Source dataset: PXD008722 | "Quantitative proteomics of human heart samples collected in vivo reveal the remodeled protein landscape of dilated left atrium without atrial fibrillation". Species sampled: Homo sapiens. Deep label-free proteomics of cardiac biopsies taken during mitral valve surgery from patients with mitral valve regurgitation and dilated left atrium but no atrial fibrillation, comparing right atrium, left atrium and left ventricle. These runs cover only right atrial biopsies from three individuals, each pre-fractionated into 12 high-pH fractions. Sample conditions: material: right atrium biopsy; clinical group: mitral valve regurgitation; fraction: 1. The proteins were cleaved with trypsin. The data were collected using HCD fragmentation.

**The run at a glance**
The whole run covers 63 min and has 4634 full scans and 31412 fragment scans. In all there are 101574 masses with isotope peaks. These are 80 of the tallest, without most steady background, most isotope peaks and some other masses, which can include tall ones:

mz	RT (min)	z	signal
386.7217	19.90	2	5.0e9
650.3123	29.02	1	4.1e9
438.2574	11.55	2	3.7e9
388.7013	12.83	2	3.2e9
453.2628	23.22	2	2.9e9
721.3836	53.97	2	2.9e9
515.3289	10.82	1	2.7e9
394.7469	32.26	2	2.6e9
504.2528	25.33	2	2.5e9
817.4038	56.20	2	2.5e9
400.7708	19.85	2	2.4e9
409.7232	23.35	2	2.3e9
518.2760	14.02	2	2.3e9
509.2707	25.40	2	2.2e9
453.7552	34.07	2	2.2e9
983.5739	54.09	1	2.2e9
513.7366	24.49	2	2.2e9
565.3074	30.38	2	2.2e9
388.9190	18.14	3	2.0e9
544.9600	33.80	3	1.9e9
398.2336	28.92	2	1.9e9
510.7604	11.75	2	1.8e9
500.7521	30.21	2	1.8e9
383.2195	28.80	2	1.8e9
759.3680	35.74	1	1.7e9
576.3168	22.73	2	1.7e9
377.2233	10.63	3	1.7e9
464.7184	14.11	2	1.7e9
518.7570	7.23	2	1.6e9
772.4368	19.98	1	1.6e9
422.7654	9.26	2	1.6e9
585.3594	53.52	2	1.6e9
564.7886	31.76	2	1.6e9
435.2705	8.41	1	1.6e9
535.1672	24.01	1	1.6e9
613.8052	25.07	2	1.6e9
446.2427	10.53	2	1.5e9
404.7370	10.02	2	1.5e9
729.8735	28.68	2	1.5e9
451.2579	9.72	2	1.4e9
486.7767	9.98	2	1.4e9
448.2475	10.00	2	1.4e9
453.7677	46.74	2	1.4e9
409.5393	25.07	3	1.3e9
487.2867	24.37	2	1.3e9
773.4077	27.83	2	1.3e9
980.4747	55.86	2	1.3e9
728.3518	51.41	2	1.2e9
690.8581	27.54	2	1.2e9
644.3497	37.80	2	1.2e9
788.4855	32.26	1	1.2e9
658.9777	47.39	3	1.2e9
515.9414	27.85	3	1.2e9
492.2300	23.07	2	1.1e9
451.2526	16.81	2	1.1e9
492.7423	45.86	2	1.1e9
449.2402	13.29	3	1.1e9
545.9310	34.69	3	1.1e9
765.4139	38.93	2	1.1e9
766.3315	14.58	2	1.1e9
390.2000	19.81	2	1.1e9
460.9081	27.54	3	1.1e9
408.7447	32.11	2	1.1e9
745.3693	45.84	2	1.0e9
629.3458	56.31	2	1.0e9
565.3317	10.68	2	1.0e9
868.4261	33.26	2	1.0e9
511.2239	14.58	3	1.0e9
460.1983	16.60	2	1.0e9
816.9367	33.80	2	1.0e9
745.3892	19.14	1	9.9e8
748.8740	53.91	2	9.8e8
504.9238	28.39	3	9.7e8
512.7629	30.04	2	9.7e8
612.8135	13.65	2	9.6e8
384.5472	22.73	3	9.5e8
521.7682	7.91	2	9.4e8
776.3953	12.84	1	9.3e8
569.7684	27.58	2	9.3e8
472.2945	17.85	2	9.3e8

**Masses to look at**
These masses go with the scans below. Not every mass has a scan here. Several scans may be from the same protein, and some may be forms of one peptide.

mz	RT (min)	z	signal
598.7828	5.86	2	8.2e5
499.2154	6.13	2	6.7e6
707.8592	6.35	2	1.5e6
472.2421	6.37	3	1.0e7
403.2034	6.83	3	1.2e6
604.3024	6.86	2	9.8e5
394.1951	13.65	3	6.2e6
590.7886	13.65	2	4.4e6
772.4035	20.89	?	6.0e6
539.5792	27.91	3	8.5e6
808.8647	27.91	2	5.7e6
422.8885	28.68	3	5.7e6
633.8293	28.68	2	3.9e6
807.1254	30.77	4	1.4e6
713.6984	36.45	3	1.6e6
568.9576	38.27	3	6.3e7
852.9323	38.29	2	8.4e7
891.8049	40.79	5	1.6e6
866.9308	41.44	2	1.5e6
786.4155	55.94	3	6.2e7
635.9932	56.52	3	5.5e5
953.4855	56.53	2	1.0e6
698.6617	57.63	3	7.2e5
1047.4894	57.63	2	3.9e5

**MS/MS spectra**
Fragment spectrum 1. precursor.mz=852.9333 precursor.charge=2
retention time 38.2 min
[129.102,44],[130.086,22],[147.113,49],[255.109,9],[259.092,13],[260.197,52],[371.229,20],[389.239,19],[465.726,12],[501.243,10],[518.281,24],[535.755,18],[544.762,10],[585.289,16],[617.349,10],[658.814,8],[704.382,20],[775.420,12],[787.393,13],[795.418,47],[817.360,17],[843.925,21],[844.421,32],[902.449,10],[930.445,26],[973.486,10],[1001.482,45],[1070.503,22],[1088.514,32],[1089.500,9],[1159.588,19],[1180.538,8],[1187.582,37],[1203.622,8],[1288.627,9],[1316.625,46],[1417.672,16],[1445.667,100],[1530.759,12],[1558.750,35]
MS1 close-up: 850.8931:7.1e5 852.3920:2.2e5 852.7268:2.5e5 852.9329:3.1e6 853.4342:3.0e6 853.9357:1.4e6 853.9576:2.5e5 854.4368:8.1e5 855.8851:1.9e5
Leading candidate: DRMVNSNLASVEELK 99%
Ion assignments: {"129.102": "y_1-H2O", "130.086": "y_1-NH3", "147.113": "y_1", "255.109": "b_2-NH3", "259.092": "int. EE", "260.197": "y_2", "371.229": "y_3-H2O", "389.239": "y_3", "465.726": "b_8++", "501.243": "b_9++", "518.281": "y_4", "535.755": "b_10-H2O++", "544.762": "b_10++", "585.289": "b_11-H2O++", "617.349": "y_5", "658.814": "b_12++", "704.382": "y_6", "775.420": "y_7", "795.418": "y_14++", "817.360": "b_7", "843.925": "p-H2O++", "844.421": "p-NH3++", "902.449": "a_8", "930.445": "b_8", "973.486": "a_9", "1001.482": "b_9", "1070.503": "b_10-H2O", "1088.514": "b_10", "1159.588": "a_11", "1187.582": "b_11", "1203.622": "y_11", "1288.627": "a_12", "1316.625": "b_12", "1417.672": "a_13", "1445.667": "b_13", "1530.759": "a_14", "1558.750": "b_14"}

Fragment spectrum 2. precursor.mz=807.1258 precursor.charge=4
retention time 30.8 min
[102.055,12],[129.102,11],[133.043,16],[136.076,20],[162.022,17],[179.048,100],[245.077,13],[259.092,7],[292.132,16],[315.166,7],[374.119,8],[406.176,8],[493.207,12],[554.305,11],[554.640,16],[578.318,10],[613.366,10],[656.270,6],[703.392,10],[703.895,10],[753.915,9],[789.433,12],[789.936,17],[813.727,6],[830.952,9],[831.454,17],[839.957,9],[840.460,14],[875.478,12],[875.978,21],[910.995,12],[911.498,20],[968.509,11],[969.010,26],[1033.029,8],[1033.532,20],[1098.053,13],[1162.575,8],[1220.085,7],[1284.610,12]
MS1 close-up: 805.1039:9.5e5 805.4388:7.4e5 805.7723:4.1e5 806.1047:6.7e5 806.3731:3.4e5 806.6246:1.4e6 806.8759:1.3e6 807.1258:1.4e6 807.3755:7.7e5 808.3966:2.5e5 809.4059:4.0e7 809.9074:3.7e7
Leading candidate: KKSPATPQAKPDGVTATAADEEEDEYSGGLC[Carbamidomethyl] with an M+3 precursor 99%
Ion assignments: {"102.055": "immonium E", "129.102": "b_2++", "133.043": "immonium C(cam)", "136.076": "immonium Y", "179.048": "y_1", "245.077": "int. DE", "259.092": "int. EE", "292.132": "y_2", "315.166": "int. ATAA", "374.119": "int. DEE", "406.176": "y_4", "493.207": "y_5", "613.366": "b_6", "656.270": "y_6", "703.392": "b_14++", "703.895": "b_14++ M+1", "753.915": "b_15++", "789.433": "b_16++", "789.936": "b_16++ M+1", "830.952": "b_17-H2O++", "831.454": "b_17-H2O++ M+1", "839.957": "b_17++", "840.460": "b_17++ M+1", "875.478": "b_18++", "875.978": "b_18++ M+1", "910.995": "b_19++", "911.498": "b_19++ M+1", "968.509": "b_20++", "969.010": "b_20++ M+1", "1033.029": "b_21++", "1033.532": "b_21++ M+1"}

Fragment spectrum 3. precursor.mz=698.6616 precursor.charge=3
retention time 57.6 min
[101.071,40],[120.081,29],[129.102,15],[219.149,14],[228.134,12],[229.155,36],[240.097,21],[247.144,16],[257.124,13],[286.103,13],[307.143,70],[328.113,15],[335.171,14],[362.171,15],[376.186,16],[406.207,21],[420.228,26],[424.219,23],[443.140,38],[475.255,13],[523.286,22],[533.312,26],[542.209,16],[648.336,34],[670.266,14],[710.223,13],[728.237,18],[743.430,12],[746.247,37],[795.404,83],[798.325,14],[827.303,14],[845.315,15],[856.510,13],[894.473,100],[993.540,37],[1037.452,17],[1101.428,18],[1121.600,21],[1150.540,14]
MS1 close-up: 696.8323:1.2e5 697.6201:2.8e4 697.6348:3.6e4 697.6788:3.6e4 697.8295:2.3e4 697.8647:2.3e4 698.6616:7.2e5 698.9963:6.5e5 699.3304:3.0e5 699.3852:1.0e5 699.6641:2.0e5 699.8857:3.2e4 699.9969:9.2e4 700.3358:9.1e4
Leading candidate: ESSPDDDVQQVVFDLIC[Carbamidomethyl]K 99%
Ion assignments: {"101.071": "immonium Q", "120.081": "immonium F", "129.102": "y_1-H2O", "219.149": "int. VF-CO", "228.134": "int. VQ", "247.144": "int. VF", "257.124": "int. QQ", "286.103": "b_3-H2O", "307.143": "y_2", "328.113": "int. PDD", "362.171": "int. VFD", "376.186": "int. FDL", "420.228": "y_3", "443.140": "int. PDDD", "475.255": "int. VFDL", "533.312": "y_4", "542.209": "int. PDDDV", "648.336": "y_5", "670.266": "int. PDDDVQ", "728.237": "b_7-H2O", "746.247": "b_7", "795.404": "y_6", "827.303": "b_8-H2O", "845.315": "b_8", "894.473": "y_7", "993.540": "y_8", "1101.428": "b_10", "1121.600": "y_9"}

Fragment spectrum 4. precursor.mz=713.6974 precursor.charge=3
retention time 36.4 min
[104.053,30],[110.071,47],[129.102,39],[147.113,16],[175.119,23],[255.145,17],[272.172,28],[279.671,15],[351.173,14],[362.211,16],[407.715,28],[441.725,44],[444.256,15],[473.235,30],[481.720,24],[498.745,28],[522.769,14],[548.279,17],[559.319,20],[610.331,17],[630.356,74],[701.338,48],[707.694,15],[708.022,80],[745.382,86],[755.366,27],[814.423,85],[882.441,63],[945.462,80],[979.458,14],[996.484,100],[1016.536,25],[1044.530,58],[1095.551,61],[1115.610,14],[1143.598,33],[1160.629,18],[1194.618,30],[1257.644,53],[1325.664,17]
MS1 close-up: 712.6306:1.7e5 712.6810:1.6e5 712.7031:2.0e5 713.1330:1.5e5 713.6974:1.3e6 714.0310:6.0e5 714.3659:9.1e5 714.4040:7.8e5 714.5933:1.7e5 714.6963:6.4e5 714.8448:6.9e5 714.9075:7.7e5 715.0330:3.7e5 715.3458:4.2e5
Leading candidate: RLSSPC[Carbamidomethyl]IMVVNHDASSIPR 99%
Ion assignments: {"104.053": "immonium M", "110.071": "immonium H", "175.119": "y_1", "255.145": "y_2-NH3", "272.172": "y_2", "351.173": "b_6++", "407.715": "b_7++", "441.725": "y_8++", "444.256": "b_4", "473.235": "b_8++", "498.745": "y_9++", "522.769": "b_9++", "548.279": "y_10++", "559.319": "y_5", "630.356": "y_6", "701.338": "b_6", "707.694": "p-H2O+++", "708.022": "p-NH3+++", "745.382": "y_7", "755.366": "b_13++", "814.423": "b_7", "882.441": "y_8", "945.462": "b_8", "979.458": "y_9-NH3", "996.484": "y_9", "1016.536": "a_9", "1044.530": "b_9", "1095.551": "y_10", "1115.610": "a_10", "1143.598": "b_10", "1194.618": "y_11", "1257.644": "b_11", "1325.664": "y_12"}

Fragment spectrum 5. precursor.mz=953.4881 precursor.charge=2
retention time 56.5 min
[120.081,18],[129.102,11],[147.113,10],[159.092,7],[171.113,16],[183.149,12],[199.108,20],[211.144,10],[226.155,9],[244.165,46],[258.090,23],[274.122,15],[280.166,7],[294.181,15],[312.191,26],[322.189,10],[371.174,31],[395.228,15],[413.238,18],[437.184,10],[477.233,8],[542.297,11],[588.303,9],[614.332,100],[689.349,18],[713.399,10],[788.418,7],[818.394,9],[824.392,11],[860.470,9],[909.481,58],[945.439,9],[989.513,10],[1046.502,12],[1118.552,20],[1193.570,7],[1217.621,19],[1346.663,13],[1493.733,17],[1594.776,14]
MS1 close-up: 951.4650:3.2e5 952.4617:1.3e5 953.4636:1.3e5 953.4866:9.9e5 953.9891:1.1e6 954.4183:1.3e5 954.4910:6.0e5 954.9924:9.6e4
Leading candidate: TPITFEVEEFVPC[Carbamidomethyl]IPK 99%
Ion assignments: {"120.081": "immonium F", "129.102": "y_1-H2O", "147.113": "y_1", "171.113": "a_2", "183.149": "int. PI-CO", "199.108": "b_2", "211.144": "int. PI", "226.155": "y_2-H2O", "244.165": "y_2", "258.090": "int. PC[Carbamidomethyl]", "274.122": "int. C[Carbamidomethyl]I", "294.181": "b_3-H2O", "312.191": "b_3", "371.174": "int. PC[Carbamidomethyl]I", "395.228": "b_4-H2O", "413.238": "b_4", "477.233": "int. TFEV", "542.297": "b_5-H2O", "588.303": "int. PITFE", "614.332": "y_5", "689.349": "b_6", "713.399": "y_6", "788.418": "b_7", "860.470": "y_7", "989.513": "y_8", "1046.502": "b_9", "1118.552": "y_9", "1193.570": "b_10", "1217.621": "y_10", "1346.663": "y_11", "1493.733": "y_12", "1594.776": "y_13"}

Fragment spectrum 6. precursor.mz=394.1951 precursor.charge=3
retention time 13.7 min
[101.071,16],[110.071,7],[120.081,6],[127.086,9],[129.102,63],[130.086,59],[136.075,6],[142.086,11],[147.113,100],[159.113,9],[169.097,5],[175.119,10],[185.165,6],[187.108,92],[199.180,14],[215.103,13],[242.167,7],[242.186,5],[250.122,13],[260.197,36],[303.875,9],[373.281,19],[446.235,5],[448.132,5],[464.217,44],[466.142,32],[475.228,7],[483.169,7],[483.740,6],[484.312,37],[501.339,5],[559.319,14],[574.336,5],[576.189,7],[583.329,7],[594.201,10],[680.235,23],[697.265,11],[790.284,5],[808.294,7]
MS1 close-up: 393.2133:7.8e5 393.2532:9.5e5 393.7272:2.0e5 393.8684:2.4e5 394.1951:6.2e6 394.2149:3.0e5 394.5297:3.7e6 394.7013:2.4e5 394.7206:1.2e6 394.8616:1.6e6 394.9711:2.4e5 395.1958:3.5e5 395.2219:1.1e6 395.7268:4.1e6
Leading candidate: DAQM[Oxidation]M[Oxidation]AQILK 90%
Ion assignments: {"101.071": "immonium Q", "129.102": "y_1-H2O", "130.086": "y_1-NH3", "147.113": "y_1", "242.186": "y_2-H2O", "260.197": "y_2", "373.281": "y_3", "484.312": "y_4-NH3", "501.339": "y_4", "680.235": "b_6", "790.284": "b_7-H2O", "808.294": "b_7"}

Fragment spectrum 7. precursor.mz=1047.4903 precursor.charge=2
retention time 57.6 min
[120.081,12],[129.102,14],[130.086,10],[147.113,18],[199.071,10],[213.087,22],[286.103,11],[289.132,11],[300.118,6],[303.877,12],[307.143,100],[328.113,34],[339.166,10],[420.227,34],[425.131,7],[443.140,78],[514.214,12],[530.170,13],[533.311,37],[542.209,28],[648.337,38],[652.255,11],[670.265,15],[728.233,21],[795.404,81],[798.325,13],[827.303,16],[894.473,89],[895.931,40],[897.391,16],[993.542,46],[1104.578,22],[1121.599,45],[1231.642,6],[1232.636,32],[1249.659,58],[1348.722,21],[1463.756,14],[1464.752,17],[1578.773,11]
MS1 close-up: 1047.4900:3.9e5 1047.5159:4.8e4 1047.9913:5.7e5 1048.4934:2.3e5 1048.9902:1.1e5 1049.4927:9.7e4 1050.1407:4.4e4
The same neutral mass as scan 3, in a different charge state and at about the same time. Shared peaks include scan 3's y_2, y_3, y_4, y_5, y_6, y_7, y_8 and y_9.
Leading candidate: ESSPDDDVQQVVFDLIC[Carbamidomethyl]K 99%
Ion assignments: {"120.081": "immonium F", "129.102": "y_1-H2O", "130.086": "y_1-NH3", "147.113": "y_1", "199.071": "b_2-H2O", "213.087": "int. PD", "286.103": "b_3-H2O", "289.132": "y_2-H2O", "300.118": "int. SPD", "307.143": "y_2", "328.113": "int. PDD", "420.227": "y_3", "443.140": "int. PDDD", "533.311": "y_4", "542.209": "int. PDDDV", "648.337": "y_5", "670.265": "int. PDDDVQ", "728.233": "b_7-H2O", "795.404": "y_6", "827.303": "b_8-H2O", "894.473": "y_7", "895.931": "y_15++", "993.542": "y_8", "1104.578": "y_9-NH3", "1121.599": "y_9", "1231.642": "y_10-H2O", "1232.636": "y_10-NH3", "1249.659": "y_10", "1348.722": "y_11", "1463.756": "y_12", "1464.752": "y_12 M+1", "1578.773": "y_13"}

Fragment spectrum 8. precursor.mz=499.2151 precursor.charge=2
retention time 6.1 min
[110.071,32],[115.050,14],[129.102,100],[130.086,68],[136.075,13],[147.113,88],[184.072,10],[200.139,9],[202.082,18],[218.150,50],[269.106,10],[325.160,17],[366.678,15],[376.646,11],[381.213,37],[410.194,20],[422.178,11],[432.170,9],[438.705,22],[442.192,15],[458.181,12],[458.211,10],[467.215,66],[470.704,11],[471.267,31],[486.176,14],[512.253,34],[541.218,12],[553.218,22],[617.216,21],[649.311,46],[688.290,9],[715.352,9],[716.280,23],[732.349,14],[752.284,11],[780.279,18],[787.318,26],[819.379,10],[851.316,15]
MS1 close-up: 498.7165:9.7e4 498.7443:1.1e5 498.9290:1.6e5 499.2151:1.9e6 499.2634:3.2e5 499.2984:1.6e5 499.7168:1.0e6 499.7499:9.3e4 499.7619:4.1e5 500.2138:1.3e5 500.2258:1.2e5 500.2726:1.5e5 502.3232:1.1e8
Leading candidate: GGSM[Oxidation]HMYAK 99%
Ion assignments: {"110.071": "immonium H", "115.050": "b_2", "129.102": "y_1-H2O", "130.086": "y_1-NH3", "136.075": "immonium Y", "147.113": "y_1", "184.072": "b_3-H2O", "200.139": "y_2-H2O", "202.082": "b_3", "218.150": "y_2", "269.106": "int. HM", "325.160": "y_5++", "381.213": "y_3", "410.194": "y_7-CH4SO++", "422.178": "b_5-CH4SO", "432.170": "int. HMY", "438.705": "y_8-CH4SO++", "442.192": "y_7++", "458.181": "a_5", "467.215": "p-CH4SO++", "470.704": "y_8++", "486.176": "b_5", "512.253": "y_4", "553.218": "b_6-CH4SO", "617.216": "b_6", "649.311": "y_5", "716.280": "b_7-CH4SO", "732.349": "y_6-CH4SO", "752.284": "a_7", "780.279": "b_7", "787.318": "b_8-CH4SO", "819.379": "y_7-CH4SO", "851.316": "b_8"}

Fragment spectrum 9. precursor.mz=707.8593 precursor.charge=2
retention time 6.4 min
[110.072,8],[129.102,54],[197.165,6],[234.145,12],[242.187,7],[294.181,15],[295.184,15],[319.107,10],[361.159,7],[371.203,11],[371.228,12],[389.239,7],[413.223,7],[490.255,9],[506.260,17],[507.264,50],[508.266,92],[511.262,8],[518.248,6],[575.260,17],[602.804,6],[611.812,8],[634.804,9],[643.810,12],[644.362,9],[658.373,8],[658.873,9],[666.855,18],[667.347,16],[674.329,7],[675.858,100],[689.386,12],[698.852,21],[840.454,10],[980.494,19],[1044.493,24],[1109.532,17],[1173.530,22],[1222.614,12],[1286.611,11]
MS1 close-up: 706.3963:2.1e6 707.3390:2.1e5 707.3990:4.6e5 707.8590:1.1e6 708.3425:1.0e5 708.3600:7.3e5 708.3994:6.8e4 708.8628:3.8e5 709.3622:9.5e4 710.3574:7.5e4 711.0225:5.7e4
Leading candidate: KLEGGQQVGM[Oxidation]HSK 99%
Ion assignments: {"110.072": "immonium H", "129.102": "y_1-H2O", "234.145": "y_2", "242.187": "b_2", "371.203": "y_3", "371.228": "b_3", "511.262": "y_5-CH4SO", "575.260": "y_5", "611.812": "y_12-CH4SO++", "634.804": "b_12++", "643.810": "y_12++", "674.329": "y_6", "675.858": "p-CH4SO++", "698.852": "p-H2O++", "840.454": "b_8", "980.494": "y_10-CH4SO", "1044.493": "y_10", "1109.532": "y_11-CH4SO", "1173.530": "y_11", "1222.614": "y_12-CH4SO", "1286.611": "y_12"}

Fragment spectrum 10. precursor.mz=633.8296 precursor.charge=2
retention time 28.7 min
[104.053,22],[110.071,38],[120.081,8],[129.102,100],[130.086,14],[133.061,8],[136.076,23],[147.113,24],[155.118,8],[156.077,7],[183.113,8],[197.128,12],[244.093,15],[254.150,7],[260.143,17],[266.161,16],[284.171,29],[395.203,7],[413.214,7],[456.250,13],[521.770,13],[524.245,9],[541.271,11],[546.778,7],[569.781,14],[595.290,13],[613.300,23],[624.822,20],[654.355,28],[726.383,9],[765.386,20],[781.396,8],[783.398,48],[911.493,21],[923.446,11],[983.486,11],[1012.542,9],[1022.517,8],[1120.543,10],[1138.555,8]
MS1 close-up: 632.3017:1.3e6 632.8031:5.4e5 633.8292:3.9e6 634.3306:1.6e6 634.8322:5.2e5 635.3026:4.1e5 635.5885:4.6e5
Leading candidate: [Gln->pyro-Glu]-QIMKEIQEHK 99%
Ion assignments: {"104.053": "immonium M", "110.071": "immonium H", "129.102": "y_1-H2O", "130.086": "y_1-NH3", "147.113": "y_1", "197.128": "a_2", "260.143": "int. MK", "266.161": "y_2-H2O", "284.171": "y_2", "395.203": "y_3-H2O", "413.214": "y_3", "456.250": "y_7++", "521.770": "y_8++", "524.245": "y_4-NH3", "541.271": "y_4", "595.290": "b_5-H2O", "613.300": "b_5", "624.822": "p-H2O++", "654.355": "y_5", "726.383": "b_6", "765.386": "y_6-H2O", "783.398": "y_6", "911.493": "y_7", "983.486": "b_8", "1120.543": "b_9"}

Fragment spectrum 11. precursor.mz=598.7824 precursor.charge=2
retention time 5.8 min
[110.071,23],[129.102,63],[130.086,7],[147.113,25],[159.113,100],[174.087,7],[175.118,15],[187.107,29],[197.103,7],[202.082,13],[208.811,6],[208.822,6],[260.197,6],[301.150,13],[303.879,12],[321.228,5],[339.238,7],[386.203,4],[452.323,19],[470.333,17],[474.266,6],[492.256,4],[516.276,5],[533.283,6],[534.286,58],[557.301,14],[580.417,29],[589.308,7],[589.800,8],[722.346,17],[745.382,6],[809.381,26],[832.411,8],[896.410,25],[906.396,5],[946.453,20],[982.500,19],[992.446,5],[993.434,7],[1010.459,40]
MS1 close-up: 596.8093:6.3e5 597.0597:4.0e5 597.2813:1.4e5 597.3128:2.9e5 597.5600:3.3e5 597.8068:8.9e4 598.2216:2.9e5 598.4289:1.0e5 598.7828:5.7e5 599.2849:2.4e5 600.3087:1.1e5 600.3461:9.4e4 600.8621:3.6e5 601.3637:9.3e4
Leading candidate: SVNSSTM[Oxidation]AQQK 99%
Ion assignments: {"129.102": "y_1-H2O", "130.086": "y_1-NH3", "147.113": "y_1", "159.113": "a_2", "174.087": "int. NS-CO", "187.107": "b_2", "202.082": "int. NS", "301.150": "b_3", "386.203": "y_3-NH3", "474.266": "y_4", "557.301": "y_5-CH4SO", "722.346": "y_6", "745.382": "y_7-CH4SO", "809.381": "y_7", "832.411": "y_8-CH4SO", "896.410": "y_8", "946.453": "y_9-CH4SO", "992.446": "y_9-H2O", "993.434": "y_9-NH3", "1010.459": "y_9"}

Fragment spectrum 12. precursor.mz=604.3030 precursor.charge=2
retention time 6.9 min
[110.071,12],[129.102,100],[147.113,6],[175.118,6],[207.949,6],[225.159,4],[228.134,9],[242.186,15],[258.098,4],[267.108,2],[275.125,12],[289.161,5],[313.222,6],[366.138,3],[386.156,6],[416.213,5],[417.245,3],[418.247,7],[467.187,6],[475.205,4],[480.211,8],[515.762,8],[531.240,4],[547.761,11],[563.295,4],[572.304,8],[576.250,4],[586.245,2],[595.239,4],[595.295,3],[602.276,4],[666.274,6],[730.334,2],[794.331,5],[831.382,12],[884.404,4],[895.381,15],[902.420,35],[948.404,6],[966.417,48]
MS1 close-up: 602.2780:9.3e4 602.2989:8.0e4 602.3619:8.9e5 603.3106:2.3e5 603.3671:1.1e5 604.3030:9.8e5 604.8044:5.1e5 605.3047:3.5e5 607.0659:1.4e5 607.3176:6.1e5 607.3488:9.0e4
Leading candidate: LKATQADM[Oxidation]GEK 99%
Ion assignments: {"129.102": "y_1-H2O", "147.113": "y_1", "225.159": "b_2-NH3", "242.186": "b_2", "313.222": "b_3", "416.213": "y_4-CH4SO", "475.205": "y_9-NH3++", "480.211": "y_4", "515.762": "y_10-CH4SO++", "531.240": "y_5-CH4SO", "547.761": "y_10++", "572.304": "p-CH4SO++", "595.239": "y_5", "595.295": "p-H2O++", "602.276": "y_6-CH4SO", "666.274": "y_6", "730.334": "y_7-CH4SO", "794.331": "y_7", "831.382": "y_8-CH4SO", "895.381": "y_8", "902.420": "y_9-CH4SO", "948.404": "y_9-H2O", "966.417": "y_9"}

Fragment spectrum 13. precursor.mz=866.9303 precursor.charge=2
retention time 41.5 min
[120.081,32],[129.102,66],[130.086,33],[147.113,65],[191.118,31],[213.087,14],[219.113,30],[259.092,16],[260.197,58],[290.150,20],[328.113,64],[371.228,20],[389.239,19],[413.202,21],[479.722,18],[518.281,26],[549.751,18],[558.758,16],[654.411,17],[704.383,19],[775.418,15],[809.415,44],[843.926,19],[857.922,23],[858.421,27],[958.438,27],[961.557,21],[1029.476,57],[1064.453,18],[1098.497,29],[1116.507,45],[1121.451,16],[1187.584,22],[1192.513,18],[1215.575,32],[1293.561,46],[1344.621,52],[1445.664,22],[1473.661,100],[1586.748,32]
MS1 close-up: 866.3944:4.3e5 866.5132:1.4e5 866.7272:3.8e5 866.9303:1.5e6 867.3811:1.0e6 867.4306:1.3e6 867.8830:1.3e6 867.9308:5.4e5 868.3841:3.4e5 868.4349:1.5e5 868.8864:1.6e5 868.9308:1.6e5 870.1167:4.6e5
Relative to scan 1, the neutral mass is about 27.99 Da heavier. Shared peaks include scan 1's y_1, y_2, y_3, y_4, y_6 and y_7. Shifted by that mass, divided by the ion's charge: scan 1's b_8 to 958.438, b_8++ to 479.722, b_9 to 1029.476, b_10 to 1116.507, b_10++ to 558.758.
Leading candidate: DRMVNS[Formyl]NLASVEELK 75%
Ion assignments: {"129.102": "y_1-H2O", "130.086": "y_1-NH3", "147.113": "y_1", "259.092": "int. EE", "260.197": "y_2", "371.228": "y_3-H2O", "389.239": "y_3", "479.722": "b_8++", "518.281": "y_4", "549.751": "b_10-H2O++", "558.758": "b_10++", "704.383": "y_6", "775.418": "y_7", "809.415": "y_14++", "857.922": "p-H2O++", "858.421": "p-NH3++", "958.438": "b_8", "1029.476": "b_9", "1098.497": "b_10-H2O", "1116.507": "b_10", "1187.584": "a_11", "1215.575": "b_11", "1344.621": "b_12", "1445.664": "a_13", "1473.661": "b_13", "1586.748": "b_14"}

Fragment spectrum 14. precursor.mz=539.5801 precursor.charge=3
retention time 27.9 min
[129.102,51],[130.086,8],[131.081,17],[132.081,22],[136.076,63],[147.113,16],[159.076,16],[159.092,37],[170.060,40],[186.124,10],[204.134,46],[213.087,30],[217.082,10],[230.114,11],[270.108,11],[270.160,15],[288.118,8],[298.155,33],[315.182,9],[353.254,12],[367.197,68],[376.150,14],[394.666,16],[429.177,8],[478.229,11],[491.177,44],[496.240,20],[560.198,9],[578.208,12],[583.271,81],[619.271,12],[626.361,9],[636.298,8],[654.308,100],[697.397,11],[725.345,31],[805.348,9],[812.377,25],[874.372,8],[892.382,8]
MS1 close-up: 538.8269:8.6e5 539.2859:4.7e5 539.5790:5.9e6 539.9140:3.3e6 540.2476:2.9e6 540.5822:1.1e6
Leading candidate: WKPDYDSAASEYGK 99%
Ion assignments: {"129.102": "y_1-H2O", "130.086": "y_1-NH3", "131.081": "int. SA-CO", "136.076": "immonium Y", "147.113": "y_1", "159.076": "int. SA", "159.092": "immonium W", "186.124": "y_2-H2O", "204.134": "y_2", "213.087": "int. PD", "217.082": "int. SE", "230.114": "int. SAA", "270.108": "int. ASE-H2O", "288.118": "int. ASE", "298.155": "b_2-NH3", "315.182": "b_2", "367.197": "y_3", "376.150": "int. PDY", "394.666": "b_6-NH3++", "478.229": "y_4-H2O", "491.177": "int. PDYD", "496.240": "y_4", "578.208": "int. PDYDS", "583.271": "y_5", "636.298": "y_6-H2O", "654.308": "y_6", "725.345": "y_7", "805.348": "b_6", "812.377": "y_8", "874.372": "b_7-H2O", "892.382": "b_7"}

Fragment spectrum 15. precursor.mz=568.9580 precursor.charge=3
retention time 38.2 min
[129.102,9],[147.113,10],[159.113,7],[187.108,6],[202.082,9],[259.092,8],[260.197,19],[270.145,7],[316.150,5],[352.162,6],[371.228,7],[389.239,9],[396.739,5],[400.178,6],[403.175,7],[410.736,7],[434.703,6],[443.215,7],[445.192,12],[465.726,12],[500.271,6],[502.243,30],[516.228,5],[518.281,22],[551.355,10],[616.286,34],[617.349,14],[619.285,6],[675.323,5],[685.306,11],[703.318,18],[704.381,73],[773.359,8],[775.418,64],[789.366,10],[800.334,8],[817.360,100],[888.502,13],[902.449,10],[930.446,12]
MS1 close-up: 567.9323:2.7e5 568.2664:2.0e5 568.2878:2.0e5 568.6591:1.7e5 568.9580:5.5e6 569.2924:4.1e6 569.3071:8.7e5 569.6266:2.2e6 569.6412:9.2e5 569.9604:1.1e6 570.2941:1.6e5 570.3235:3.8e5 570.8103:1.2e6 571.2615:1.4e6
Same neutral mass as scan 1, at another charge and at about the same time. Shared peaks include scan 1's b_8++, y_1, y_2, y_3, y_4, y_5, y_6 and y_7.
Leading candidate: DRMVNSNLASVEELK 99%
Ion assignments: {"129.102": "y_1-H2O", "147.113": "y_1", "159.113": "int. SV-CO", "187.108": "int. SV", "202.082": "int. NS", "259.092": "int. EE", "260.197": "y_2", "316.150": "int. SVE", "352.162": "b_6++", "371.228": "y_3-H2O", "389.239": "y_3", "400.178": "b_7-H2O++", "403.175": "b_3", "445.192": "int. SVEE", "465.726": "b_8++", "500.271": "y_4-H2O", "502.243": "b_4", "518.281": "y_4", "616.286": "b_5", "617.349": "y_5", "675.323": "a_6", "685.306": "b_6-H2O", "703.318": "b_6", "704.381": "y_6", "775.418": "y_7", "789.366": "a_7", "800.334": "b_7-NH3", "817.360": "b_7", "888.502": "y_8", "902.449": "a_8", "930.446": "b_8"}

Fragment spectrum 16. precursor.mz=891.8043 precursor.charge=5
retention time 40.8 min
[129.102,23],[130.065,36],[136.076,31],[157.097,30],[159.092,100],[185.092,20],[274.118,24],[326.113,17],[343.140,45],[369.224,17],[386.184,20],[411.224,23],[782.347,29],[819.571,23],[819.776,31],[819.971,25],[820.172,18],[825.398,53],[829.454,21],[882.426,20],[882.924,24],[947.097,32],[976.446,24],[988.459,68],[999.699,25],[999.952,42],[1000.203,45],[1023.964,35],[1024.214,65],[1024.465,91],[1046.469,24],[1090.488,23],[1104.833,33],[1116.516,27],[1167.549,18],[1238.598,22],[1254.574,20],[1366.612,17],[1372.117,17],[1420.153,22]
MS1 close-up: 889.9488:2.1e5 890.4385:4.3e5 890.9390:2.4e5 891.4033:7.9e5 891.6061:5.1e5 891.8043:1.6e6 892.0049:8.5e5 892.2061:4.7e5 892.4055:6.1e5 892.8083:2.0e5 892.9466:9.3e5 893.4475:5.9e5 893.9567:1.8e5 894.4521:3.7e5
Leading candidate: WSSPPQC[Carbamidomethyl]EGLPC[Carbamidomethyl]KSPPEISHGVVAHM[Oxidation]SDSYQYGEEVTYK with an M+2 precursor 50%
Ion assignments: {"129.102": "y_1-H2O", "136.076": "immonium Y", "159.092": "immonium W", "274.118": "b_2", "343.140": "b_3-H2O", "386.184": "int. PC[Carbamidomethyl]K", "411.224": "y_3", "825.398": "y_7", "947.097": "y_25+++", "988.459": "y_8", "1116.516": "y_9", "1366.612": "y_11", "1420.153": "y_25++"}

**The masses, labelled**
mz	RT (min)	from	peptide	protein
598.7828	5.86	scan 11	SVNSSTM[Oxidation]AQQK	a variant or close relative of SEPTIN7
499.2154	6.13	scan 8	GGSM[Oxidation]HMYAK	PDHA1
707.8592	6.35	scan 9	KLEGGQQVGM[Oxidation]HSK	NEK9
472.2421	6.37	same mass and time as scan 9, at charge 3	KLEGGQQVGM[Oxidation]HSK	NEK9
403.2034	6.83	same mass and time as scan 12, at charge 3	LKATQADM[Oxidation]GEK	FYCO1
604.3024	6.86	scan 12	LKATQADM[Oxidation]GEK	FYCO1
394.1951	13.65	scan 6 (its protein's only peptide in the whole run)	DAQM[Oxidation]M[Oxidation]AQILK	TAF9 (rests on one peptide)
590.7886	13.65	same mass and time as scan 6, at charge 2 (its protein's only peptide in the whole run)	DAQM[Oxidation]M[Oxidation]AQILK	TAF9 (rests on one peptide)
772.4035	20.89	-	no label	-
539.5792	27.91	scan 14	WKPDYDSAASEYGK	NAPG
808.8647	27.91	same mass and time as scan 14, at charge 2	WKPDYDSAASEYGK	NAPG
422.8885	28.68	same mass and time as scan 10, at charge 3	[Gln->pyro-Glu]-QIMKEIQEHK	SEPTIN7
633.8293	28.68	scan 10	[Gln->pyro-Glu]-QIMKEIQEHK	SEPTIN7
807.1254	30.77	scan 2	KKSPATPQAKPDGVTATAADEEEDEYSGGLC[Carbamidomethyl] with an M+3 precursor	NAPG
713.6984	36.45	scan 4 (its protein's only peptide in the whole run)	RLSSPC[Carbamidomethyl]IMVVNHDASSIPR	NSUN2 (rests on one peptide)
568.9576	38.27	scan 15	DRMVNSNLASVEELK	PDHA1
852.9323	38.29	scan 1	DRMVNSNLASVEELK	PDHA1
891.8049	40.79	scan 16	WSSPPQC[Carbamidomethyl]EGLPC[Carbamidomethyl]KSPPEISHGVVAHM[Oxidation]SDSYQYGEEVTYK with an M+2 precursor (only a guess)	CFH, if the peptide is right
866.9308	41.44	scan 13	DRMVNS[Formyl]NLASVEELK (uncertain)	PDHA1, if the peptide is right
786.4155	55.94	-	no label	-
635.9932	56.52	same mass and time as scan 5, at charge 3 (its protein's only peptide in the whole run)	TPITFEVEEFVPC[Carbamidomethyl]IPK	DOCK9 (rests on one peptide)
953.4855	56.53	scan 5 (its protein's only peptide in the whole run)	TPITFEVEEFVPC[Carbamidomethyl]IPK	DOCK9 (rests on one peptide)
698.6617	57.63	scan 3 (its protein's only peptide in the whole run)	ESSPDDDVQQVVFDLIC[Carbamidomethyl]K	DOP1A (rests on one peptide)
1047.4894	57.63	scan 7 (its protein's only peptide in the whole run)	ESSPDDDVQQVVFDLIC[Carbamidomethyl]K	DOP1A (rests on one peptide)

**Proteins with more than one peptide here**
- Scans 1, 8 and 15: 2 peptides of Pyruvate dehydrogenase E1 component subunit alpha, somatic form, mitochondrial (PDHA1, P08559). These scans cover residues 150-158 and 322-336 of its 390 residues. Scan 13 may belong here too.
- Scans 2 and 14: 2 peptides of Gamma-soluble NSF attachment protein (NAPG, Q99747). These scans cover residues 27-40 and 282-312 of its 312 residues.
- Scans 10 and 11: 2 peptides of Septin-7 (SEPTIN7, Q16181) or of its close relatives.